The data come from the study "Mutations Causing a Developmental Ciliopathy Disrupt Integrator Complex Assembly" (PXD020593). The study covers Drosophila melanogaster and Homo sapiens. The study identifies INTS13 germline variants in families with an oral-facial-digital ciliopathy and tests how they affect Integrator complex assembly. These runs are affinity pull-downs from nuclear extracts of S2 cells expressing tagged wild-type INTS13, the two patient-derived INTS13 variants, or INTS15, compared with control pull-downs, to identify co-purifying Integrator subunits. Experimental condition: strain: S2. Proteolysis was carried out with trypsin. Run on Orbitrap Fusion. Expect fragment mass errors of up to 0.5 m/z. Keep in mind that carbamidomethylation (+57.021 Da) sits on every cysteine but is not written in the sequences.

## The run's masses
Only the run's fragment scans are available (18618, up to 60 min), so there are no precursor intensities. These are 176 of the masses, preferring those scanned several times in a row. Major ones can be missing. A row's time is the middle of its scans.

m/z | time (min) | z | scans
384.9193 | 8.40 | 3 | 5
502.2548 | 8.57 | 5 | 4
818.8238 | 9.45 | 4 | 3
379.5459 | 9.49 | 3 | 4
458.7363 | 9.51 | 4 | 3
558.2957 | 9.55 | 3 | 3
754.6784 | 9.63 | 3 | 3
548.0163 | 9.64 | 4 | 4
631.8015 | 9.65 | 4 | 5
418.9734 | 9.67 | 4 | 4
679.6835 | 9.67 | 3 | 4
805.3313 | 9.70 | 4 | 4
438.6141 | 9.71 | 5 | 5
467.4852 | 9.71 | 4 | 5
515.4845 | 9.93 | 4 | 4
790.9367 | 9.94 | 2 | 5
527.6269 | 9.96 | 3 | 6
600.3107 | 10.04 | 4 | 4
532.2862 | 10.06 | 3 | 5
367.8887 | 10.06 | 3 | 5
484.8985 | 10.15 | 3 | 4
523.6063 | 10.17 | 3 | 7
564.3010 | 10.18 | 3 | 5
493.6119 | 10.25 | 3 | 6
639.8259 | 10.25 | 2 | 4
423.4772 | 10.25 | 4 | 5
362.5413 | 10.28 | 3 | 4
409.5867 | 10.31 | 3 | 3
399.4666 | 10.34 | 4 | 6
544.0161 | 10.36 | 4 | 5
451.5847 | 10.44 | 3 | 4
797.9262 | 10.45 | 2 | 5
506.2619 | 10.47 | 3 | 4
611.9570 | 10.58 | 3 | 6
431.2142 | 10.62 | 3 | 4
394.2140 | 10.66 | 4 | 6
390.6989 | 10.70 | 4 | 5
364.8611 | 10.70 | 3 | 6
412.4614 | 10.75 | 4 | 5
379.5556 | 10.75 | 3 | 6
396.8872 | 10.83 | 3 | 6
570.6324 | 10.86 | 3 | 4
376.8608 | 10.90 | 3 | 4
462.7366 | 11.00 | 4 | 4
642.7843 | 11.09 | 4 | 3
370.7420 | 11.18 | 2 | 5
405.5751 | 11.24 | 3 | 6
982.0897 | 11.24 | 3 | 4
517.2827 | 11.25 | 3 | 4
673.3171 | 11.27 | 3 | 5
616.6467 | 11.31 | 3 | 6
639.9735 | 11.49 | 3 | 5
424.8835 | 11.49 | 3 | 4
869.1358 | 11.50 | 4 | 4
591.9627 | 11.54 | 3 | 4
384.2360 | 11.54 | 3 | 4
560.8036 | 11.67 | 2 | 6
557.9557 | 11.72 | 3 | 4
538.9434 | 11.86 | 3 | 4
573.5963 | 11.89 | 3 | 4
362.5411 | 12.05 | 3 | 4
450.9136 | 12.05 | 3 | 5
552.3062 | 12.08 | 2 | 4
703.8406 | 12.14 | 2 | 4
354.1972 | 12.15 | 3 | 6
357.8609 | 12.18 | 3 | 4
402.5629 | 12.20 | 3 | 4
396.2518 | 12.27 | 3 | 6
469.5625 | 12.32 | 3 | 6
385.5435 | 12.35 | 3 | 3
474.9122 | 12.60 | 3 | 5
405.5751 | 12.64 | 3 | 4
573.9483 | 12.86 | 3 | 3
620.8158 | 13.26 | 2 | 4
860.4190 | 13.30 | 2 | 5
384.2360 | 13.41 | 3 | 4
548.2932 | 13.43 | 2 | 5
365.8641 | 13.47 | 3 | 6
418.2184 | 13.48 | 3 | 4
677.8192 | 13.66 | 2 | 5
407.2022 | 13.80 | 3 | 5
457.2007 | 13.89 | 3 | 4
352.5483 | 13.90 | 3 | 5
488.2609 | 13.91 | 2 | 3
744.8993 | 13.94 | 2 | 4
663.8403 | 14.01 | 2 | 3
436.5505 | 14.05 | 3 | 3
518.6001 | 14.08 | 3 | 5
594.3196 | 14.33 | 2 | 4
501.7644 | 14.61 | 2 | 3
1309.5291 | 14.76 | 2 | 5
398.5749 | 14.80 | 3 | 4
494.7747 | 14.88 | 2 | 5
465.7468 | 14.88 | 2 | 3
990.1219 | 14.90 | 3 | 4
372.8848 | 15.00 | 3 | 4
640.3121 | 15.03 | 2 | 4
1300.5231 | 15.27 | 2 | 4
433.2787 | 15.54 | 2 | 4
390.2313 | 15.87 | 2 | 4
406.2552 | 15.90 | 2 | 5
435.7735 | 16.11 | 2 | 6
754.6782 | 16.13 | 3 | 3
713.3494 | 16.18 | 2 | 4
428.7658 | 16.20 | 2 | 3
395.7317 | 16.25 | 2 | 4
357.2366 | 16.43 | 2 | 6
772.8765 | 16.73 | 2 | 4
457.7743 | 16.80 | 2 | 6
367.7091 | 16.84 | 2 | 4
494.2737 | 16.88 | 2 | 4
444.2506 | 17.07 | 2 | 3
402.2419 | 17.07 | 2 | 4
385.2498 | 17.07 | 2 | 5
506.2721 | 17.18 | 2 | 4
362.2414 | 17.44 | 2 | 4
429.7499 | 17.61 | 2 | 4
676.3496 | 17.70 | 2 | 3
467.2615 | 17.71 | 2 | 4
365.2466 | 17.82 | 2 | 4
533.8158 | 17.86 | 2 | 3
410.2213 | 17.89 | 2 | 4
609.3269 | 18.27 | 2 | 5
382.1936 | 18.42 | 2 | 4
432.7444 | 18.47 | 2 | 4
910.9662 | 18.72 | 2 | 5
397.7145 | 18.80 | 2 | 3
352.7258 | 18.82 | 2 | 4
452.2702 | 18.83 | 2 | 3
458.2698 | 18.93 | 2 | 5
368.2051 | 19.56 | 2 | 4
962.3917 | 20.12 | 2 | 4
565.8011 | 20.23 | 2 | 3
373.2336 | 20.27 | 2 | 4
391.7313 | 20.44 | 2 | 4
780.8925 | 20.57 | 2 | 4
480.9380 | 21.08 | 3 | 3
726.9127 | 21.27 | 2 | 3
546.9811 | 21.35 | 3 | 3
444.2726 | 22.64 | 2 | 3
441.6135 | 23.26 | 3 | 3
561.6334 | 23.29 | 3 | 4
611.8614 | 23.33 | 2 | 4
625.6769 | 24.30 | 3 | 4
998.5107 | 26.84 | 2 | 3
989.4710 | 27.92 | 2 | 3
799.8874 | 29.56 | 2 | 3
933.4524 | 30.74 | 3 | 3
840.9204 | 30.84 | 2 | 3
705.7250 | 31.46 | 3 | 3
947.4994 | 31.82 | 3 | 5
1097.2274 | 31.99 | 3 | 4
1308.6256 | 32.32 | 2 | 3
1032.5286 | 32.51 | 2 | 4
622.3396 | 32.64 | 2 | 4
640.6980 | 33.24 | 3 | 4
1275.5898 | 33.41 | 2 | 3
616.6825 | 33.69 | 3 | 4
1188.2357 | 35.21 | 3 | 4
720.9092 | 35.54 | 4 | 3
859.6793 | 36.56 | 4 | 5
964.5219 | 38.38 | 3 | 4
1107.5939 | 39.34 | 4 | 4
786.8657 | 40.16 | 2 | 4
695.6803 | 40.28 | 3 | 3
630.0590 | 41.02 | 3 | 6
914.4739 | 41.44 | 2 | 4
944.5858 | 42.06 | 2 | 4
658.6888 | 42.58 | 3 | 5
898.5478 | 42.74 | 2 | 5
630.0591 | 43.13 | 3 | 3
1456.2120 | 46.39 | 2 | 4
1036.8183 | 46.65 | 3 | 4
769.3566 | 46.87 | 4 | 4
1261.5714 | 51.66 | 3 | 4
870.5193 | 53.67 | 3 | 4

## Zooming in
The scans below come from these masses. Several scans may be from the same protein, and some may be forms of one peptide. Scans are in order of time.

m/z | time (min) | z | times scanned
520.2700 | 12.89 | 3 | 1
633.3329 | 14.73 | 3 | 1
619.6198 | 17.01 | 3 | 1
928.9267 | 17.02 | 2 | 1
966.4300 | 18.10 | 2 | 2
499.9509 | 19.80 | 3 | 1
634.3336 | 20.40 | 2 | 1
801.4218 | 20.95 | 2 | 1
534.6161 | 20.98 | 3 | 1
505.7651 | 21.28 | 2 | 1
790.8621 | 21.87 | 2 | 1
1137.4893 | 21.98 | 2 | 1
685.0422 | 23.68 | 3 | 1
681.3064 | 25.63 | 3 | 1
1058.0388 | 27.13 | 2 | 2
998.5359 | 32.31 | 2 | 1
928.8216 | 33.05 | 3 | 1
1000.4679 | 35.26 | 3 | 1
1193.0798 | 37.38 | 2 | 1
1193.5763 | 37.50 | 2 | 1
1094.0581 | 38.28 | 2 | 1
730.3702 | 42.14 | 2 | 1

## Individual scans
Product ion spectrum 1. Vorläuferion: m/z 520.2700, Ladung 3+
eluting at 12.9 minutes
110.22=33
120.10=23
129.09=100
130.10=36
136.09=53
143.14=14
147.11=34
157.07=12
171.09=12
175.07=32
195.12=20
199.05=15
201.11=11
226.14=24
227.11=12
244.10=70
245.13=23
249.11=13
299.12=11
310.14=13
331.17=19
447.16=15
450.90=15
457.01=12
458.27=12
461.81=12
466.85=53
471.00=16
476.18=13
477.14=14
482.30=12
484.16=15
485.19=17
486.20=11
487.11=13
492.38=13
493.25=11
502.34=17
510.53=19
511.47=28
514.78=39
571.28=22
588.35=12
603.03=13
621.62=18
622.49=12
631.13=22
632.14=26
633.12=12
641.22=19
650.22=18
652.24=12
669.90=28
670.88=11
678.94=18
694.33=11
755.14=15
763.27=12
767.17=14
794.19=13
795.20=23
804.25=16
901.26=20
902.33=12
Proposed sequence: DSNTLGAHIYRPSK
Assignment confidence: 0.98
Not ruled out: -
Peaks accounted for: 110.22 imm. H, 129.09 y1-H2O, 136.09 imm. Y, 147.11 y1, 175.07 a2, 244.10 y4^2, 299.12 b3-H2O, 331.17 y3, 450.90 y7^2, 487.11 y4, 514.78 y9^2, 571.28 y10^2 or b6-NH3, 588.35 b6, 650.22 y5, 678.94 y12^2, 763.27 y6

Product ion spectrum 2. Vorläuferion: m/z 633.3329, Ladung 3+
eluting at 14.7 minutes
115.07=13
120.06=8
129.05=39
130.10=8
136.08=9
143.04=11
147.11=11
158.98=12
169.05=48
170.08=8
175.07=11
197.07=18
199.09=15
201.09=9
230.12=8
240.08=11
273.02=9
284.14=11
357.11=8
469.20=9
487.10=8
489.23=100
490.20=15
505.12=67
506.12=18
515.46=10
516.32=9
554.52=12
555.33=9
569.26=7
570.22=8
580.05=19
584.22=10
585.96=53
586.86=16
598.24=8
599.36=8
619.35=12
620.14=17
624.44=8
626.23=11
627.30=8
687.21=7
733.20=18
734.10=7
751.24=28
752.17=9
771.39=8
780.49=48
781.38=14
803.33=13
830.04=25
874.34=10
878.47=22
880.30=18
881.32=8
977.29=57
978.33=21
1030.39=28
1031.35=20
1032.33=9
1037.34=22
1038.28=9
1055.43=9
Proposed sequence: AAPVSNAEKPTVLDPSSSK
Assignment confidence: 0.99
Not ruled out: -
Peaks accounted for: 115.07 a2, 129.05 y1-H2O, 143.04 b2, 147.11 y1, 240.08 b3, 487.10 y5-H2O, 505.12 y5, 506.12 y5 isotope, 580.05 y11^2 or y17-H2O^3, 585.96 y17^3, 620.14 y6, 733.20 y7, 734.10 y7 isotope, 771.39 y15-H2O^2, 780.49 y15^2, 830.04 y16^2, 878.47 y17^2, 1030.39 y10, 1031.35 y10 isotope

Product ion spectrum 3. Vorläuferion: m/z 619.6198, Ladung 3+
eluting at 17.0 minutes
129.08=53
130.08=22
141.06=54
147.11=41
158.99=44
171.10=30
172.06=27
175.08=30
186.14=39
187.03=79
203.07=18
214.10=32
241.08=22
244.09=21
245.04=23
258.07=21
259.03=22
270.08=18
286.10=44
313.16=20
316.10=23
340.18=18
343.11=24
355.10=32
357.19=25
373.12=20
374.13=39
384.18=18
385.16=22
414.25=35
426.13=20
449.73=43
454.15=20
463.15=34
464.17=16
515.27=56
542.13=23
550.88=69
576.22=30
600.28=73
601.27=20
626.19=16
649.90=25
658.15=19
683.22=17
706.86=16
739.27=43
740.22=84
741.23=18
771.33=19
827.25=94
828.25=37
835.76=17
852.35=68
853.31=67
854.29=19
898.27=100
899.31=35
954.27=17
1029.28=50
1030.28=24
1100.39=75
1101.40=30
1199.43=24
Proposed sequence: ADEENVVAMASGGHDGAVK
Assignment confidence: 0.99
Not ruled out: -
Peaks accounted for: 129.08 y1-H2O, 147.11 y1, 158.99 a2, 187.03 b2, 245.04 y5^2, 316.10 b3, 357.19 y4-NH3, 374.13 y4, 414.25 y9^2, 449.73 y10^2, 515.27 y11^2, 550.88 y12^2, 600.28 y13^2, 626.19 y6, 649.90 y14^2, 658.15 b6, 683.22 y7, 706.86 y15^2, 740.22 y8, 741.23 y8 isotope, 771.33 y16^2, 827.25 y9, 835.76 y17^2, 898.27 y10, 899.31 y10 isotope, 1029.28 y11, 1100.39 y12, 1101.40 y12 isotope, 1199.43 y13

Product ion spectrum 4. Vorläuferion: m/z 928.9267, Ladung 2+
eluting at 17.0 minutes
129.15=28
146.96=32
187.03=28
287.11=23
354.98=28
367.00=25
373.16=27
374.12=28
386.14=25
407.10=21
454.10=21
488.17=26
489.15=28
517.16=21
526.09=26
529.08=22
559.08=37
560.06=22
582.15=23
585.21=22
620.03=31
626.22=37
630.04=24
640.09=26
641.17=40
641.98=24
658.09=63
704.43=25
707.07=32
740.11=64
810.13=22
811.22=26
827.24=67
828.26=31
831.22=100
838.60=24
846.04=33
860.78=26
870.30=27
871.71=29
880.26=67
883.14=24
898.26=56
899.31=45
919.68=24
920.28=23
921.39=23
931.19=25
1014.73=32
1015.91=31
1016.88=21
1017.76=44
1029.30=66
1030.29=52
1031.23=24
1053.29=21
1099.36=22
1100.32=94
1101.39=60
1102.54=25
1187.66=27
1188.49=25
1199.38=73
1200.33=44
Same neutral mass as scan 3, at another charge and at about the same time. Recurring here: that scan's y1, y4, y6, y9, y10, y11, y12 and y13.
Proposed sequence: ADEENVVAMASGGHDGAVK
Assignment confidence: 0.99
Not ruled out: -
Peaks accounted for: 146.96 y1, 187.03 b2, 374.12 y4, 489.15 y5, 559.08 b5, 626.22 y6, 630.04 a6, 640.09 b6-H2O, 658.09 b6, 740.11 b7-NH3 or y8, 810.13 b8-H2O or y9-NH3, 811.22 b8-NH3, 827.24 y9, 898.26 y10, 919.68 precursor-H2O^2, 1029.30 y11, 1099.36 b11-H2O, 1100.32 y12, 1101.39 y12 isotope, 1199.38 y13, 1200.33 y13 isotope

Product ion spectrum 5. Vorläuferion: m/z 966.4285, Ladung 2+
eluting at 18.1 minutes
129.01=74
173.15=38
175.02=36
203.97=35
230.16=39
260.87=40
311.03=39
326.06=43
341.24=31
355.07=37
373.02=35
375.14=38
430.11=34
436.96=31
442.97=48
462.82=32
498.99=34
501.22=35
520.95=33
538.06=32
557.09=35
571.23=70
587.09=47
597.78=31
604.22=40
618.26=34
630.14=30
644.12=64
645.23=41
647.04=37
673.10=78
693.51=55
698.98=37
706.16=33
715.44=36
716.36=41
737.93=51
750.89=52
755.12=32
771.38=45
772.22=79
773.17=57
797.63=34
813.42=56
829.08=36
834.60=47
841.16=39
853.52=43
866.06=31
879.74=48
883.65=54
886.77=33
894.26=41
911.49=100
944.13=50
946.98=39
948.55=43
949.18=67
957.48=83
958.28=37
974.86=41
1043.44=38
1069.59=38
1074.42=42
Proposed sequence: EQDQATWYHEGPDSLR
Assignment confidence: 0.99
Not ruled out: -
Peaks accounted for: 175.02 y1, 373.02 b3, 375.14 y3, 501.22 b4, 587.09 y5, 630.14 y10^2, 644.12 y6, 673.10 b6, 716.36 y12^2, 841.16 b7-H2O, 957.48 precursor-H2O^2

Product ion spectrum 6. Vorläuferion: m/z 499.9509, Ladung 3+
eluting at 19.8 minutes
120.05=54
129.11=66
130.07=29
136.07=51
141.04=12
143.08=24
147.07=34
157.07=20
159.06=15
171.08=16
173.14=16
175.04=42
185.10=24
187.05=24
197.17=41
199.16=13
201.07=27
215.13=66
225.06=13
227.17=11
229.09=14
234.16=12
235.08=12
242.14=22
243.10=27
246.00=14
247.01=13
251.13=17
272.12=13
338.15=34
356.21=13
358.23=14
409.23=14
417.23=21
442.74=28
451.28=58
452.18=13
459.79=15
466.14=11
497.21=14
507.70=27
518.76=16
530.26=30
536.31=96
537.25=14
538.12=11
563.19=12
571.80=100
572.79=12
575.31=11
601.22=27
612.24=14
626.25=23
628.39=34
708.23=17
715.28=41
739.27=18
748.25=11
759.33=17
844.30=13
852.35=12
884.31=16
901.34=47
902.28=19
Proposed sequence: ELLAGLGENAINKR
Assignment confidence: 0.99
Not ruled out: -
Peaks accounted for: 175.04 y1, 215.13 a2, 225.06 b2-H2O, 243.10 b2, 338.15 b3-H2O, 356.21 b3, 417.23 y3, 451.28 y8^2, 466.14 b5-H2O, 507.70 y9^2, 530.26 y4, 536.31 y10^2, 571.80 y11^2, 601.22 y5, 628.39 y12^2, 715.28 y6, 844.30 y7, 901.34 y8, 902.28 y8 isotope

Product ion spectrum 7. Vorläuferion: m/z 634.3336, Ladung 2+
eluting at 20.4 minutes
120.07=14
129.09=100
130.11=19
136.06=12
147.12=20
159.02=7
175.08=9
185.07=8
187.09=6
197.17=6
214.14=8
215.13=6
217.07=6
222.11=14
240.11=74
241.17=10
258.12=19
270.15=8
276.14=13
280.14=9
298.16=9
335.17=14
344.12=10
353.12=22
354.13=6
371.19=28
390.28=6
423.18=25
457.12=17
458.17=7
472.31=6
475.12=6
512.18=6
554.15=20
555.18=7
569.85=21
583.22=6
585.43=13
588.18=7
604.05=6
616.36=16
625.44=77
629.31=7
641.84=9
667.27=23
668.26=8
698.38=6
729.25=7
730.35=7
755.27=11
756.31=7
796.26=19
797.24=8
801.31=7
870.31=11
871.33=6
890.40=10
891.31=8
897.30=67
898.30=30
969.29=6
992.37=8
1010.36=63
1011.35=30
Proposed sequence: EKLTELMFEK
Assignment confidence: 0.99
Not ruled out: -
Peaks accounted for: 120.07 imm. F, 129.09 y1-H2O, 147.12 y1, 240.11 b2-H2O, 258.12 b2, 276.14 y2, 353.12 b3-H2O, 371.19 b3, 423.18 y3, 472.31 b4, 554.15 y4, 555.18 y4 isotope, 569.85 y9^2, 583.22 b5-H2O, 625.44 precursor-H2O^2, 667.27 y5, 668.26 y5 isotope, 796.26 y6, 797.24 y6 isotope, 897.30 y7, 898.30 y7 isotope, 1010.36 y8, 1011.35 y8 isotope

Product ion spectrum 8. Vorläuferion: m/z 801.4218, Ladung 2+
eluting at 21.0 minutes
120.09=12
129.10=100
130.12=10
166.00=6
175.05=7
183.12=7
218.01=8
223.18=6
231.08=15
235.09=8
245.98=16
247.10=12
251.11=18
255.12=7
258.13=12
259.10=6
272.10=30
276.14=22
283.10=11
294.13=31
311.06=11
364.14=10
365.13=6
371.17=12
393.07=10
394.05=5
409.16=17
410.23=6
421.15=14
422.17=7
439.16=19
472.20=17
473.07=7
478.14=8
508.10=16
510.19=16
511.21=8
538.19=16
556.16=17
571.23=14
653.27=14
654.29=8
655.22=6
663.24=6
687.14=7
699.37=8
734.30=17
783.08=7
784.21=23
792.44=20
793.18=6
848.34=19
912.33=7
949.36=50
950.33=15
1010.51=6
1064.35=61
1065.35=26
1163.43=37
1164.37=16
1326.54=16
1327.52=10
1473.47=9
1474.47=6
Proposed sequence: KFYVDTNYVTVPR
Assignment confidence: 0.99
Not ruled out: -
Peaks accounted for: 120.09 imm. F, 175.05 y1, 255.12 y2-NH3, 258.13 b2-H2O, 272.10 y2, 276.14 b2, 371.17 y3, 421.15 b3-H2O, 439.16 b3, 472.20 y4, 473.07 y4 isotope, 510.19 a4, 538.19 b4, 571.23 y5, 653.27 b5, 734.30 y6, 792.44 precursor-H2O^2, 848.34 y7, 949.36 y8, 950.33 y8 isotope, 1064.35 y9, 1065.35 y9 isotope, 1163.43 y10, 1164.37 y10 isotope, 1326.54 y11, 1327.52 y11 isotope

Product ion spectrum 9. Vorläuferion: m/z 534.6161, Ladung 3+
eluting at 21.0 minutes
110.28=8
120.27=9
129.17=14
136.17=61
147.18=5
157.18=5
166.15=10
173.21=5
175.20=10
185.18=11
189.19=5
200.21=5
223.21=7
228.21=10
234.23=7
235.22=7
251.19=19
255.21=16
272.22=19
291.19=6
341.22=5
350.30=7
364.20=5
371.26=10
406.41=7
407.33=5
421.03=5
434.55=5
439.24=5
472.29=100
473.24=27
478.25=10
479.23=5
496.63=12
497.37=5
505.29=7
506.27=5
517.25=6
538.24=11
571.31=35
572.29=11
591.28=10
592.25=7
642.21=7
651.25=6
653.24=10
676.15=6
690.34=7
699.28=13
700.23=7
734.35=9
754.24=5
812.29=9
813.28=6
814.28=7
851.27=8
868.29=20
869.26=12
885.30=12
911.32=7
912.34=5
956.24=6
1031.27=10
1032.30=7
Same neutral mass as scan 8, at another charge and at about the same time. Shared peaks include that scan's b4, b5, y1, y2, y3, y4, y5 and y6.
Proposed sequence: KFYVDTNYVTVPR
Assignment confidence: 0.99
Not ruled out: -
Peaks accounted for: 120.27 imm. F, 136.17 imm. Y, 175.20 y1, 255.21 y2-NH3, 272.22 y2, 371.26 y3, 439.24 b3, 472.29 y4, 473.24 y4 isotope, 538.24 b4, 571.31 y5, 572.29 y5 isotope, 653.24 b5, 734.35 y6, 754.24 b6, 868.29 b7, 869.26 b7 isotope, 1031.27 b8, 1032.30 b8 isotope

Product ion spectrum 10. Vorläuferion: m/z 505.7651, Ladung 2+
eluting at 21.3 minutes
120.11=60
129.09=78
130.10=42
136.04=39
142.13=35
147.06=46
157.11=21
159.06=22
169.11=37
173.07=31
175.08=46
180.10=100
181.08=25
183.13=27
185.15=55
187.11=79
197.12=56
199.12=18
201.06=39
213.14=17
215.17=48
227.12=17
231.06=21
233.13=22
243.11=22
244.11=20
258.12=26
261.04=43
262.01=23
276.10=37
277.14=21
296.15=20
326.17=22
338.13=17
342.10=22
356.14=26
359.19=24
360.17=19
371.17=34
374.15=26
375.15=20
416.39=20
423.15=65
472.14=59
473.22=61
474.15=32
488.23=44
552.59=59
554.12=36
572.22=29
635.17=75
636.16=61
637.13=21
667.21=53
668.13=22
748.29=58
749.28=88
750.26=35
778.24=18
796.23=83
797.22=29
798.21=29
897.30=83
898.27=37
Relative to scan 7, this peptide measures about 257.14 Da lighter. Recurring here: scan 7's y1, y2, y3, y4, y5, y6 and y7. Moved by the same mass: that scan's b4 to 215.17 (b2 here).
Proposed sequence: LTELMFEK
Assignment confidence: 0.99
Not ruled out: -
Peaks accounted for: 120.11 imm. F, 147.06 y1, 187.11 a2, 215.17 b2, 258.12 y2-H2O, 276.10 y2, 326.17 b3-H2O, 423.15 y3, 554.12 y4, 667.21 y5, 668.13 y5 isotope, 778.24 y6-H2O, 796.23 y6, 797.22 y6 isotope, 897.30 y7, 898.27 y7 isotope

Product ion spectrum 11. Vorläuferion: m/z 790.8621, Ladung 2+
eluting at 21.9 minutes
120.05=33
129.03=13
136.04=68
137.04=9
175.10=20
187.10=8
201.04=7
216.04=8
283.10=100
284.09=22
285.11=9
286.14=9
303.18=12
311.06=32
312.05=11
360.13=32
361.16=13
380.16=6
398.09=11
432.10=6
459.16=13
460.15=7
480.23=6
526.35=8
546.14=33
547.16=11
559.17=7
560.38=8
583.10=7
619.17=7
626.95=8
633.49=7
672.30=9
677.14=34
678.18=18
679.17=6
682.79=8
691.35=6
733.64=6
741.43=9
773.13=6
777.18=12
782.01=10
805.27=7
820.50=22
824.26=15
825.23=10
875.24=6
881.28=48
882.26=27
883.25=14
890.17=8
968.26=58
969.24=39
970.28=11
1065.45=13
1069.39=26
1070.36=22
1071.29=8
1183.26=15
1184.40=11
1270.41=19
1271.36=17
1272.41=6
Proposed sequence: YFSNTSGFMSVGQR
Assignment confidence: 0.99
Not ruled out: -
Peaks accounted for: 120.05 imm. F, 175.10 y1, 283.10 a2, 303.18 y2, 311.06 b2, 360.13 y3, 380.16 b3-H2O, 398.09 b3, 432.10 y8-H2O^2, 459.16 y4, 546.14 y5, 547.16 y5 isotope, 583.10 y11-H2O^2, 677.14 y6, 678.18 y6 isotope, 782.01 precursor-H2O^2, 824.26 y7, 825.23 y7 isotope, 881.28 y8, 882.26 y8 isotope, 968.26 y9, 969.24 y9 isotope, 1069.39 y10, 1070.36 y10 isotope, 1270.41 y12, 1271.36 y12 isotope

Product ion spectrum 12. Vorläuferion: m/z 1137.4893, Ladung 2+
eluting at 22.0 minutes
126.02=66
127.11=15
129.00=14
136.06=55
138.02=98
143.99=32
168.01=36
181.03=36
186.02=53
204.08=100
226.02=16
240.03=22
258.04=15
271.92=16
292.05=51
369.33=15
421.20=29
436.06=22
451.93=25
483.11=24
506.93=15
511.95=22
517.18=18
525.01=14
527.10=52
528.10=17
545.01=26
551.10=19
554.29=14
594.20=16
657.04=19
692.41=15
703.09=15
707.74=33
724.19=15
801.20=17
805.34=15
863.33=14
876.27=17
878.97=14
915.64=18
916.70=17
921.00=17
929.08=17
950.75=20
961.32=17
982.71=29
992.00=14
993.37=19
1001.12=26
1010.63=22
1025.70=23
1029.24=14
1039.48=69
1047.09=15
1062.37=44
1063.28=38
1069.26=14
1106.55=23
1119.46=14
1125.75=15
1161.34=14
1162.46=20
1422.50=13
Proposed sequence: YQQECGSFLVTCSYDSTTK
Assignment confidence: 0.90
Not ruled out: -
Peaks accounted for: 129.00 y1-H2O, 292.05 b2, 436.06 y4, 551.10 y5, 801.20 y7, 863.33 y15^2, 961.32 y8, 992.00 y17^2, 1062.37 y9, 1161.34 y10

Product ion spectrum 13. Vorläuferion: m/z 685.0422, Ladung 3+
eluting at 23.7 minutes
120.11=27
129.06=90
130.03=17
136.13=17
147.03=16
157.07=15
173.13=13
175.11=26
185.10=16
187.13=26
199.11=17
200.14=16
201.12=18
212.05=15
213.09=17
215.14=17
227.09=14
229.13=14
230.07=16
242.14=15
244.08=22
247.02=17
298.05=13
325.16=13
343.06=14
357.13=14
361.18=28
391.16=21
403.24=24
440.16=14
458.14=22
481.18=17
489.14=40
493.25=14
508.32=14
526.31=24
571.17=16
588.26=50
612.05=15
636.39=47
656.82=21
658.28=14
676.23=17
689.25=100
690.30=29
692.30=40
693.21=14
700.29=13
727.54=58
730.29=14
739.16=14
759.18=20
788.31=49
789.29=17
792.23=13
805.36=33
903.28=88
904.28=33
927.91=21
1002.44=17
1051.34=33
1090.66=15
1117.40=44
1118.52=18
Proposed sequence: LAKPAPNLMDVDVTVQSVR
Assignment confidence: 0.99
Not ruled out: -
Peaks accounted for: 175.11 y1, 185.10 b2, 343.06 y3-H2O, 361.18 y3, 403.24 b8^2, 481.18 b5, 489.14 y4, 526.31 b10^2, 571.17 y5-NH3, 588.26 y5, 689.25 y6, 690.30 y6 isotope, 692.30 b7, 693.21 b7 isotope, 788.31 y7, 789.29 y7 isotope, 805.36 b8, 903.28 y8, 904.28 y8 isotope, 1002.44 y9, 1051.34 b10, 1117.40 y10, 1118.52 y10 isotope

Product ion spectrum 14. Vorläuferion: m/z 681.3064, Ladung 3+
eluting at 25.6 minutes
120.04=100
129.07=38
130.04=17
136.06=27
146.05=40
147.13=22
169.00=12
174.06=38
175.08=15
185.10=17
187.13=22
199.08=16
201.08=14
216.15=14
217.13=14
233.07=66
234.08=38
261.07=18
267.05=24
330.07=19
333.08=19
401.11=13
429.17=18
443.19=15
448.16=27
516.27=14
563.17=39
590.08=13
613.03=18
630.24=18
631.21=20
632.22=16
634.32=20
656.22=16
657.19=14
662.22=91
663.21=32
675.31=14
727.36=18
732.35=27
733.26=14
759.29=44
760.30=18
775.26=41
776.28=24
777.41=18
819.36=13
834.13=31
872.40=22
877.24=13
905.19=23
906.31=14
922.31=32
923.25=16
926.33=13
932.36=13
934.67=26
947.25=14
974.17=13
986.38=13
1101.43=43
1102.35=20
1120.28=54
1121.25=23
Proposed sequence: [+42.0106]-MDDSREESQFIVDDVSK
Assignment confidence: 0.99
Not ruled out: -
Peaks accounted for: 120.04 imm. F, 129.07 y1-H2O, 146.05 a1, 174.06 b1, 234.08 y2, 261.07 a2, 333.08 y3, 448.16 y4, 563.17 y5, 662.22 y6, 663.21 y6 isotope, 675.31 precursor-H2O^3, 775.26 y7, 877.24 y15^2 or a7, 905.19 b7, 906.31 b7 isotope, 922.31 y8, 923.25 y8 isotope, 1120.28 b9, 1121.25 b9 isotope

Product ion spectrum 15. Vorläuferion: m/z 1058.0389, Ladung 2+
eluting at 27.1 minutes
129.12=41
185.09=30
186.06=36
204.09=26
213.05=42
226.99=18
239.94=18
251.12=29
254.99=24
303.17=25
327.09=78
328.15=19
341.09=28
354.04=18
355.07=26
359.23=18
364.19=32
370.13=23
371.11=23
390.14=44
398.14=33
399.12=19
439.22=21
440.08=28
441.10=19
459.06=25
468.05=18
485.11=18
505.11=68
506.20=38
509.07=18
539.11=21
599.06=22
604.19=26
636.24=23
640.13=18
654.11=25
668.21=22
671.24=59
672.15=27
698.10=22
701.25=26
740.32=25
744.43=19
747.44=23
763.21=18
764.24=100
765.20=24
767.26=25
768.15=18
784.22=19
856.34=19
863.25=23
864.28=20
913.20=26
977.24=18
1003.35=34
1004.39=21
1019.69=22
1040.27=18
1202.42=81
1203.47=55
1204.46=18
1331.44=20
Proposed sequence: unidentified

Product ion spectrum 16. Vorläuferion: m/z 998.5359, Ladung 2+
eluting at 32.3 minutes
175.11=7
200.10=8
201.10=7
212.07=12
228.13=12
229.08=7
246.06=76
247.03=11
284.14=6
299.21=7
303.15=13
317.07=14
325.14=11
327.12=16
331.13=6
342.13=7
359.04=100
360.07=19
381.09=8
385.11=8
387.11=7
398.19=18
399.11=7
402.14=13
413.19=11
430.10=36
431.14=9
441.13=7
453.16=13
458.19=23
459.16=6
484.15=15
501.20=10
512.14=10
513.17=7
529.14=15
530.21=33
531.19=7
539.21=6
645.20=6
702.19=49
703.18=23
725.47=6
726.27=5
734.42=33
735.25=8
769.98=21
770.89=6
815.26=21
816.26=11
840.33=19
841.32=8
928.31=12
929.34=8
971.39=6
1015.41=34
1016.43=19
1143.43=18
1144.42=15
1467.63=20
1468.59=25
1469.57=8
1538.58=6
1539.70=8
Proposed sequence: MNLVAPNLQSLIGDQVGAR
Assignment confidence: 0.98
Not ruled out: -
Peaks accounted for: 175.11 y1, 246.06 y2, 303.15 y3, 331.13 a3, 342.13 b3-NH3, 359.04 b3, 360.07 b3 isotope, 385.11 y4-NH3, 402.14 y4, 430.10 a4, 441.13 b4-NH3, 458.19 b4, 459.16 b4 isotope, 501.20 a5, 512.14 b5-NH3 or y5-H2O, 529.14 b5, 530.21 y5, 531.19 y5 isotope, 645.20 y6, 702.19 y7, 703.18 y7 isotope, 734.42 y14^2, 769.98 y15^2, 815.26 y8, 816.26 y8 isotope, 928.31 y9, 929.34 y9 isotope, 1015.41 y10, 1016.43 y10 isotope, 1143.43 y11, 1144.42 y11 isotope, 1467.63 y14, 1538.58 y15

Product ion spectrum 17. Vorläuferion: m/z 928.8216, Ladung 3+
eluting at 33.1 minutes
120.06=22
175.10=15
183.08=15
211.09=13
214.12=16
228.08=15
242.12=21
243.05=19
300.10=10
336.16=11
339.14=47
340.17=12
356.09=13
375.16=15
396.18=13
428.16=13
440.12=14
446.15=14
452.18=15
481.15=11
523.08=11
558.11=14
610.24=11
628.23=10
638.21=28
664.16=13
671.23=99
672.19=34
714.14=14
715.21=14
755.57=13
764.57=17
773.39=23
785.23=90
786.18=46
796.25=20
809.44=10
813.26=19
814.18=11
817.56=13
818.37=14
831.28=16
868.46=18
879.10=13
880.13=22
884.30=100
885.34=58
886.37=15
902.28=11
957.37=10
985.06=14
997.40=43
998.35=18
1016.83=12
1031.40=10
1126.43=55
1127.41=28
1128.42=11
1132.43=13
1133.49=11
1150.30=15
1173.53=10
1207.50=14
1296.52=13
Proposed sequence: QISGTASSVAFTPLQGLEIVNPQAAER
Assignment confidence: 0.99
Not ruled out: -
Peaks accounted for: 120.06 imm. F, 175.10 y1, 214.12 a2, 242.12 b2, 336.16 y6^2, 375.16 y3, 446.15 y4, 558.11 b6, 671.23 y6, 672.19 y6 isotope, 773.39 b16^2, 785.23 y7, 786.18 y7 isotope, 813.26 b9-H2O, 814.18 b9-H2O isotope, 818.37 y15^2, 831.28 b9, 868.46 y16^2, 884.30 y8, 885.34 y8 isotope, 902.28 b10, 997.40 y9, 998.35 y9 isotope, 1031.40 b11-H2O, 1126.43 y10, 1127.41 y10 isotope, 1132.43 b12-H2O, 1133.49 b12-H2O isotope, 1150.30 b12, 1296.52 y12

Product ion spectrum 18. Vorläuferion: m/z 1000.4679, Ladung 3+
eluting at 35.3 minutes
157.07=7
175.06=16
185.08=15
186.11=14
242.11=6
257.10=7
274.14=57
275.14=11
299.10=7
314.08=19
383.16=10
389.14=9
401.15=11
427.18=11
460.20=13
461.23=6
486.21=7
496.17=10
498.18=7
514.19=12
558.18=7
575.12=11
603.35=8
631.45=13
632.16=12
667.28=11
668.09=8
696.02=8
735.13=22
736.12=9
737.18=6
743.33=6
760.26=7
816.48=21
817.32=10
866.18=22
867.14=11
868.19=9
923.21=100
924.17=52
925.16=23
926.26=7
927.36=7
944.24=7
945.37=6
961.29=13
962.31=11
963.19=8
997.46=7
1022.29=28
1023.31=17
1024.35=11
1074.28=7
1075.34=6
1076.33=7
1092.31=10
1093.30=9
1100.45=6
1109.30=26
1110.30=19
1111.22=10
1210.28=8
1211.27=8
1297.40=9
Proposed sequence: IAESLFDNAMLGAGQLASTSVGMCDADVR
Assignment confidence: 0.99
Not ruled out: -
Peaks accounted for: 175.06 y1, 185.08 b2, 257.10 y2-NH3, 274.14 y2, 314.08 b3, 383.16 b4-H2O, 389.14 y3, 401.15 b4, 460.20 y4, 486.21 a5, 496.17 b5-H2O, 514.19 b5, 558.18 y5-NH3, 575.12 y5, 667.28 b13^2, 696.02 b14^2, 735.13 y6, 736.12 y6 isotope, 760.26 b15^2, 816.48 b16^2, 866.18 y7, 867.14 y7 isotope, 923.21 y8, 924.17 y8 isotope, 961.29 b9, 1022.29 y9, 1023.31 y9 isotope, 1092.31 b10 or y10-NH3, 1109.30 y10, 1110.30 y10 isotope, 1210.28 y11, 1297.40 y12

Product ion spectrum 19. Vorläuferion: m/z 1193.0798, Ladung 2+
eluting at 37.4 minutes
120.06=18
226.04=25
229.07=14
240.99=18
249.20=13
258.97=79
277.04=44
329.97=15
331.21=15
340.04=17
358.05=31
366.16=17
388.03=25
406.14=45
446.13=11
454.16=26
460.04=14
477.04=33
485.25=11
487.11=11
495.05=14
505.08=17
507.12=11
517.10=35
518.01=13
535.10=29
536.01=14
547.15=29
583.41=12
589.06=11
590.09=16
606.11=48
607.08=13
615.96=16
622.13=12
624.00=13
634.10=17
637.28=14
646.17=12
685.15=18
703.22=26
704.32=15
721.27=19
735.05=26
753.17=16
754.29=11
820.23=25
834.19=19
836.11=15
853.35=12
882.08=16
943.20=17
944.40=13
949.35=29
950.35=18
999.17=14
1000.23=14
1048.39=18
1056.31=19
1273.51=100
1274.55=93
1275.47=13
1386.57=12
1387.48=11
Proposed sequence: EFEEVSMFLPQVESSVTDLAK
Assignment confidence: 0.99
Not ruled out: -
Peaks accounted for: 120.06 imm. F, 258.97 b2-H2O, 277.04 b2, 388.03 b3-H2O, 406.14 b3, 446.13 y4, 507.12 a4, 517.10 b4-H2O, 518.01 b4-H2O isotope, 535.10 b4, 536.01 b4 isotope, 547.15 y5, 606.11 a5, 634.10 b5, 637.28 y12^2, 646.17 y6, 703.22 b6-H2O, 704.32 b6-H2O isotope, 721.27 b6, 820.23 y8, 834.19 b7-H2O, 949.35 y9, 950.35 y9 isotope, 999.17 b8, 1048.39 y10, 1273.51 y12, 1274.55 y12 isotope, 1386.57 y13, 1387.48 y13 isotope

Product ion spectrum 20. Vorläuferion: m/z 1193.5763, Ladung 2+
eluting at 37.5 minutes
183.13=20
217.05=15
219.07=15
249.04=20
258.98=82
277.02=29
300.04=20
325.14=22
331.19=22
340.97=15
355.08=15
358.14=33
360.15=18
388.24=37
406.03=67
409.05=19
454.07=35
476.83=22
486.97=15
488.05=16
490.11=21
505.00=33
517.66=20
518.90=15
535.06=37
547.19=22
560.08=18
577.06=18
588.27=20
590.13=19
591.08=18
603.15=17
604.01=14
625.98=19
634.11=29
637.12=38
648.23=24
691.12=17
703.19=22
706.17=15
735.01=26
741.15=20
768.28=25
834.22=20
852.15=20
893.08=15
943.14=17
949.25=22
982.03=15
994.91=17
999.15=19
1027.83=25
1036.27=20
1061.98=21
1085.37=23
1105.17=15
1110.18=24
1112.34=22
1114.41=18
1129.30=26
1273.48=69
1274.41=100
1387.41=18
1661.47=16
Proposed sequence: EFEEVSMFLPQVESSVTDLAK picked at isotope +1
Assignment confidence: 0.80
Not ruled out: EFEEVSMFLPQ[+0.9840]VESSVTDLAK 0.10
Either deamidation, or the instrument picked a heavier isotope.
Peaks accounted for, taking the likeliest candidate: 249.04 a2, 258.98 b2-H2O, 277.02 b2, 331.19 y3, 406.03 b3, 535.06 b4, 547.19 y5, 634.11 b5, 637.12 y12^2, 703.19 b6-H2O, 834.22 b7-H2O, 852.15 b7, 949.25 y9, 999.15 b8, 1112.34 b9, 1273.48 y12

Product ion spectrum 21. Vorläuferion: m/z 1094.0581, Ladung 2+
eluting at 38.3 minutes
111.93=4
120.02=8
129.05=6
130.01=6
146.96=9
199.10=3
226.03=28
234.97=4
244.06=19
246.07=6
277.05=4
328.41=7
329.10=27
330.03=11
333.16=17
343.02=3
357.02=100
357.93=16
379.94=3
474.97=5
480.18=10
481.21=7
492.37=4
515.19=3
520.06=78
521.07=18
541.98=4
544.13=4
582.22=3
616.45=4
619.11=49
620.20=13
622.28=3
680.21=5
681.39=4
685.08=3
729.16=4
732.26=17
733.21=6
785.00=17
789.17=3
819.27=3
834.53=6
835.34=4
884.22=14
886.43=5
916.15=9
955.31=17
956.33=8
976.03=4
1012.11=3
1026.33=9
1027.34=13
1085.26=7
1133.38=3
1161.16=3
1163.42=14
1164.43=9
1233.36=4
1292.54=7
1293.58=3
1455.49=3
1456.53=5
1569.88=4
Proposed sequence: [+42.0106]-SNLYVLYEHAAGFSLFSVK
Assignment confidence: 0.99
Not ruled out: -
Peaks accounted for: 120.02 imm. F, 129.05 y1-H2O, 146.96 y1, 226.03 b2-H2O, 244.06 b2, 246.07 y2, 329.10 a3, 333.16 y3, 357.02 b3, 357.93 b3 isotope, 480.18 y4, 520.06 b4, 521.07 b4 isotope, 582.22 y11^2, 619.11 b5, 620.20 b5 isotope, 680.21 y6, 732.26 b6, 733.21 b6 isotope, 785.00 y14^2, 834.53 y15^2, 884.22 y8, 916.15 y16^2, 955.31 y9, 956.33 y9 isotope, 1026.33 y10, 1133.38 a9, 1163.42 y11, 1164.43 y11 isotope, 1292.54 y12, 1293.58 y12 isotope, 1455.49 y13

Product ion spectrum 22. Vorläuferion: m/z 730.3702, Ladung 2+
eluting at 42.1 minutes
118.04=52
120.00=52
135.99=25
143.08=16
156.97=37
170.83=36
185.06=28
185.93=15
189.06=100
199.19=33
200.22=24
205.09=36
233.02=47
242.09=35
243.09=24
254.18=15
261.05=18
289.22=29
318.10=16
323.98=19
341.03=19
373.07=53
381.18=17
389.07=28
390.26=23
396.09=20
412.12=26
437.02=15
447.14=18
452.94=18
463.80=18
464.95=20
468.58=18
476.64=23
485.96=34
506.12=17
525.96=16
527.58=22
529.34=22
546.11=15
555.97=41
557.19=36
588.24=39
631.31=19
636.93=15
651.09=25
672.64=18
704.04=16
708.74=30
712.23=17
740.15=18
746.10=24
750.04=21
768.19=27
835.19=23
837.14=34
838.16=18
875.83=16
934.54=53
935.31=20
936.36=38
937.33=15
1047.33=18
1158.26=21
Proposed sequence: TMYCIVSVFGLAV
Assignment confidence: 0.99
Not ruled out: -
Peaks accounted for: 118.04 y1, 120.00 imm. F, 135.99 imm. Y, 189.06 y2, 205.09 a2, 233.02 b2, 396.09 b3, 506.12 y5, 768.19 b6, 936.36 b8-H2O, 937.33 b8-H2O isotope

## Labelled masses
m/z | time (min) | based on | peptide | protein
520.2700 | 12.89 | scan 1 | DSNTLGAHIYRPSK | Bx42
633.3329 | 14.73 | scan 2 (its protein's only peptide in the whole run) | AAPVSNAEKPTVLDPSSSK | FI18136p1 (Q2PDP6) (rests on one peptide)
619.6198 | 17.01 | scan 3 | ADEENVVAMASGGHDGAVK | U4-U6-60K
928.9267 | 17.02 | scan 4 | ADEENVVAMASGGHDGAVK | U4-U6-60K
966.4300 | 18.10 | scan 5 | EQDQATWYHEGPDSLR | U4-U6-60K
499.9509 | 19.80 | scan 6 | ELLAGLGENAINKR | U4-U6-60K
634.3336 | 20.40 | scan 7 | EKLTELMFEK | Bap55
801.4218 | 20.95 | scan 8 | KFYVDTNYVTVPR | Bap55
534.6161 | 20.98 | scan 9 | KFYVDTNYVTVPR | Bap55
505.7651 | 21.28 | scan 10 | LTELMFEK | Bap55
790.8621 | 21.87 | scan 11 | YFSNTSGFMSVGQR | Prp31
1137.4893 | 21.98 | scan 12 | YQQECGSFLVTCSYDSTTK | U4-U6-60K
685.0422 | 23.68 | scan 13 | LAKPAPNLMDVDVTVQSVR | Prp31
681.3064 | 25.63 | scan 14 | [+42.0106]-MDDSREESQFIVDDVSK | Dlc90F
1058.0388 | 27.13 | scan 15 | unknown | -
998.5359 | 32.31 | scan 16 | MNLVAPNLQSLIGDQVGAR | Nop56
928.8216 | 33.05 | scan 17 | QISGTASSVAFTPLQGLEIVNPQAAER | Prp31
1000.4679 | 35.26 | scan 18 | IAESLFDNAMLGAGQLASTSVGMCDADVR | Bap55
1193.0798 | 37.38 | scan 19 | EFEEVSMFLPQVESSVTDLAK | Nop56
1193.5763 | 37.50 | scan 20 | EFEEVSMFLPQVESSVTDLAK picked at isotope +1 (uncertain) | Nop56
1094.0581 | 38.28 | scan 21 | [+42.0106]-SNLYVLYEHAAGFSLFSVK | Nop56
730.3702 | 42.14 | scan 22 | TMYCIVSVFGLAV | Dlc90F

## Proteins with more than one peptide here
- Scans 3, 4, 5, 6 and 12: 4 peptides of SD09427p (U4-U6-60K, Q9VVI0). These scans cover residues 164-177, 190-205, 317-335 and 487-505 of its 553 residues.
- Scans 7, 8, 9, 10 and 18: 4 peptides of Brahma associated protein 55kD (Bap55, Q7K012). These scans cover residues 72-84, 139-148 and 309-337 of its 425 residues.
- Scans 11, 13 and 17: 3 peptides of U4/U6 small nuclear ribonucleoprotein Prp31 (Prp31, Q9VUM1). These scans cover residues 39-57, 451-477 and 486-499 of its 501 residues.
- Scans 14 and 22: 2 peptides of Dynein light chain Tctex-type (Dlc90F, Q94524). These scans cover residues 1-17 and 99-111 of its 111 residues.
- Scans 16, 19, 20 and 21: 3 peptides of Nucleolar protein 56 (Nop56, Q8IGT5). These scans cover residues 2-41 and 290-308 of its 496 residues.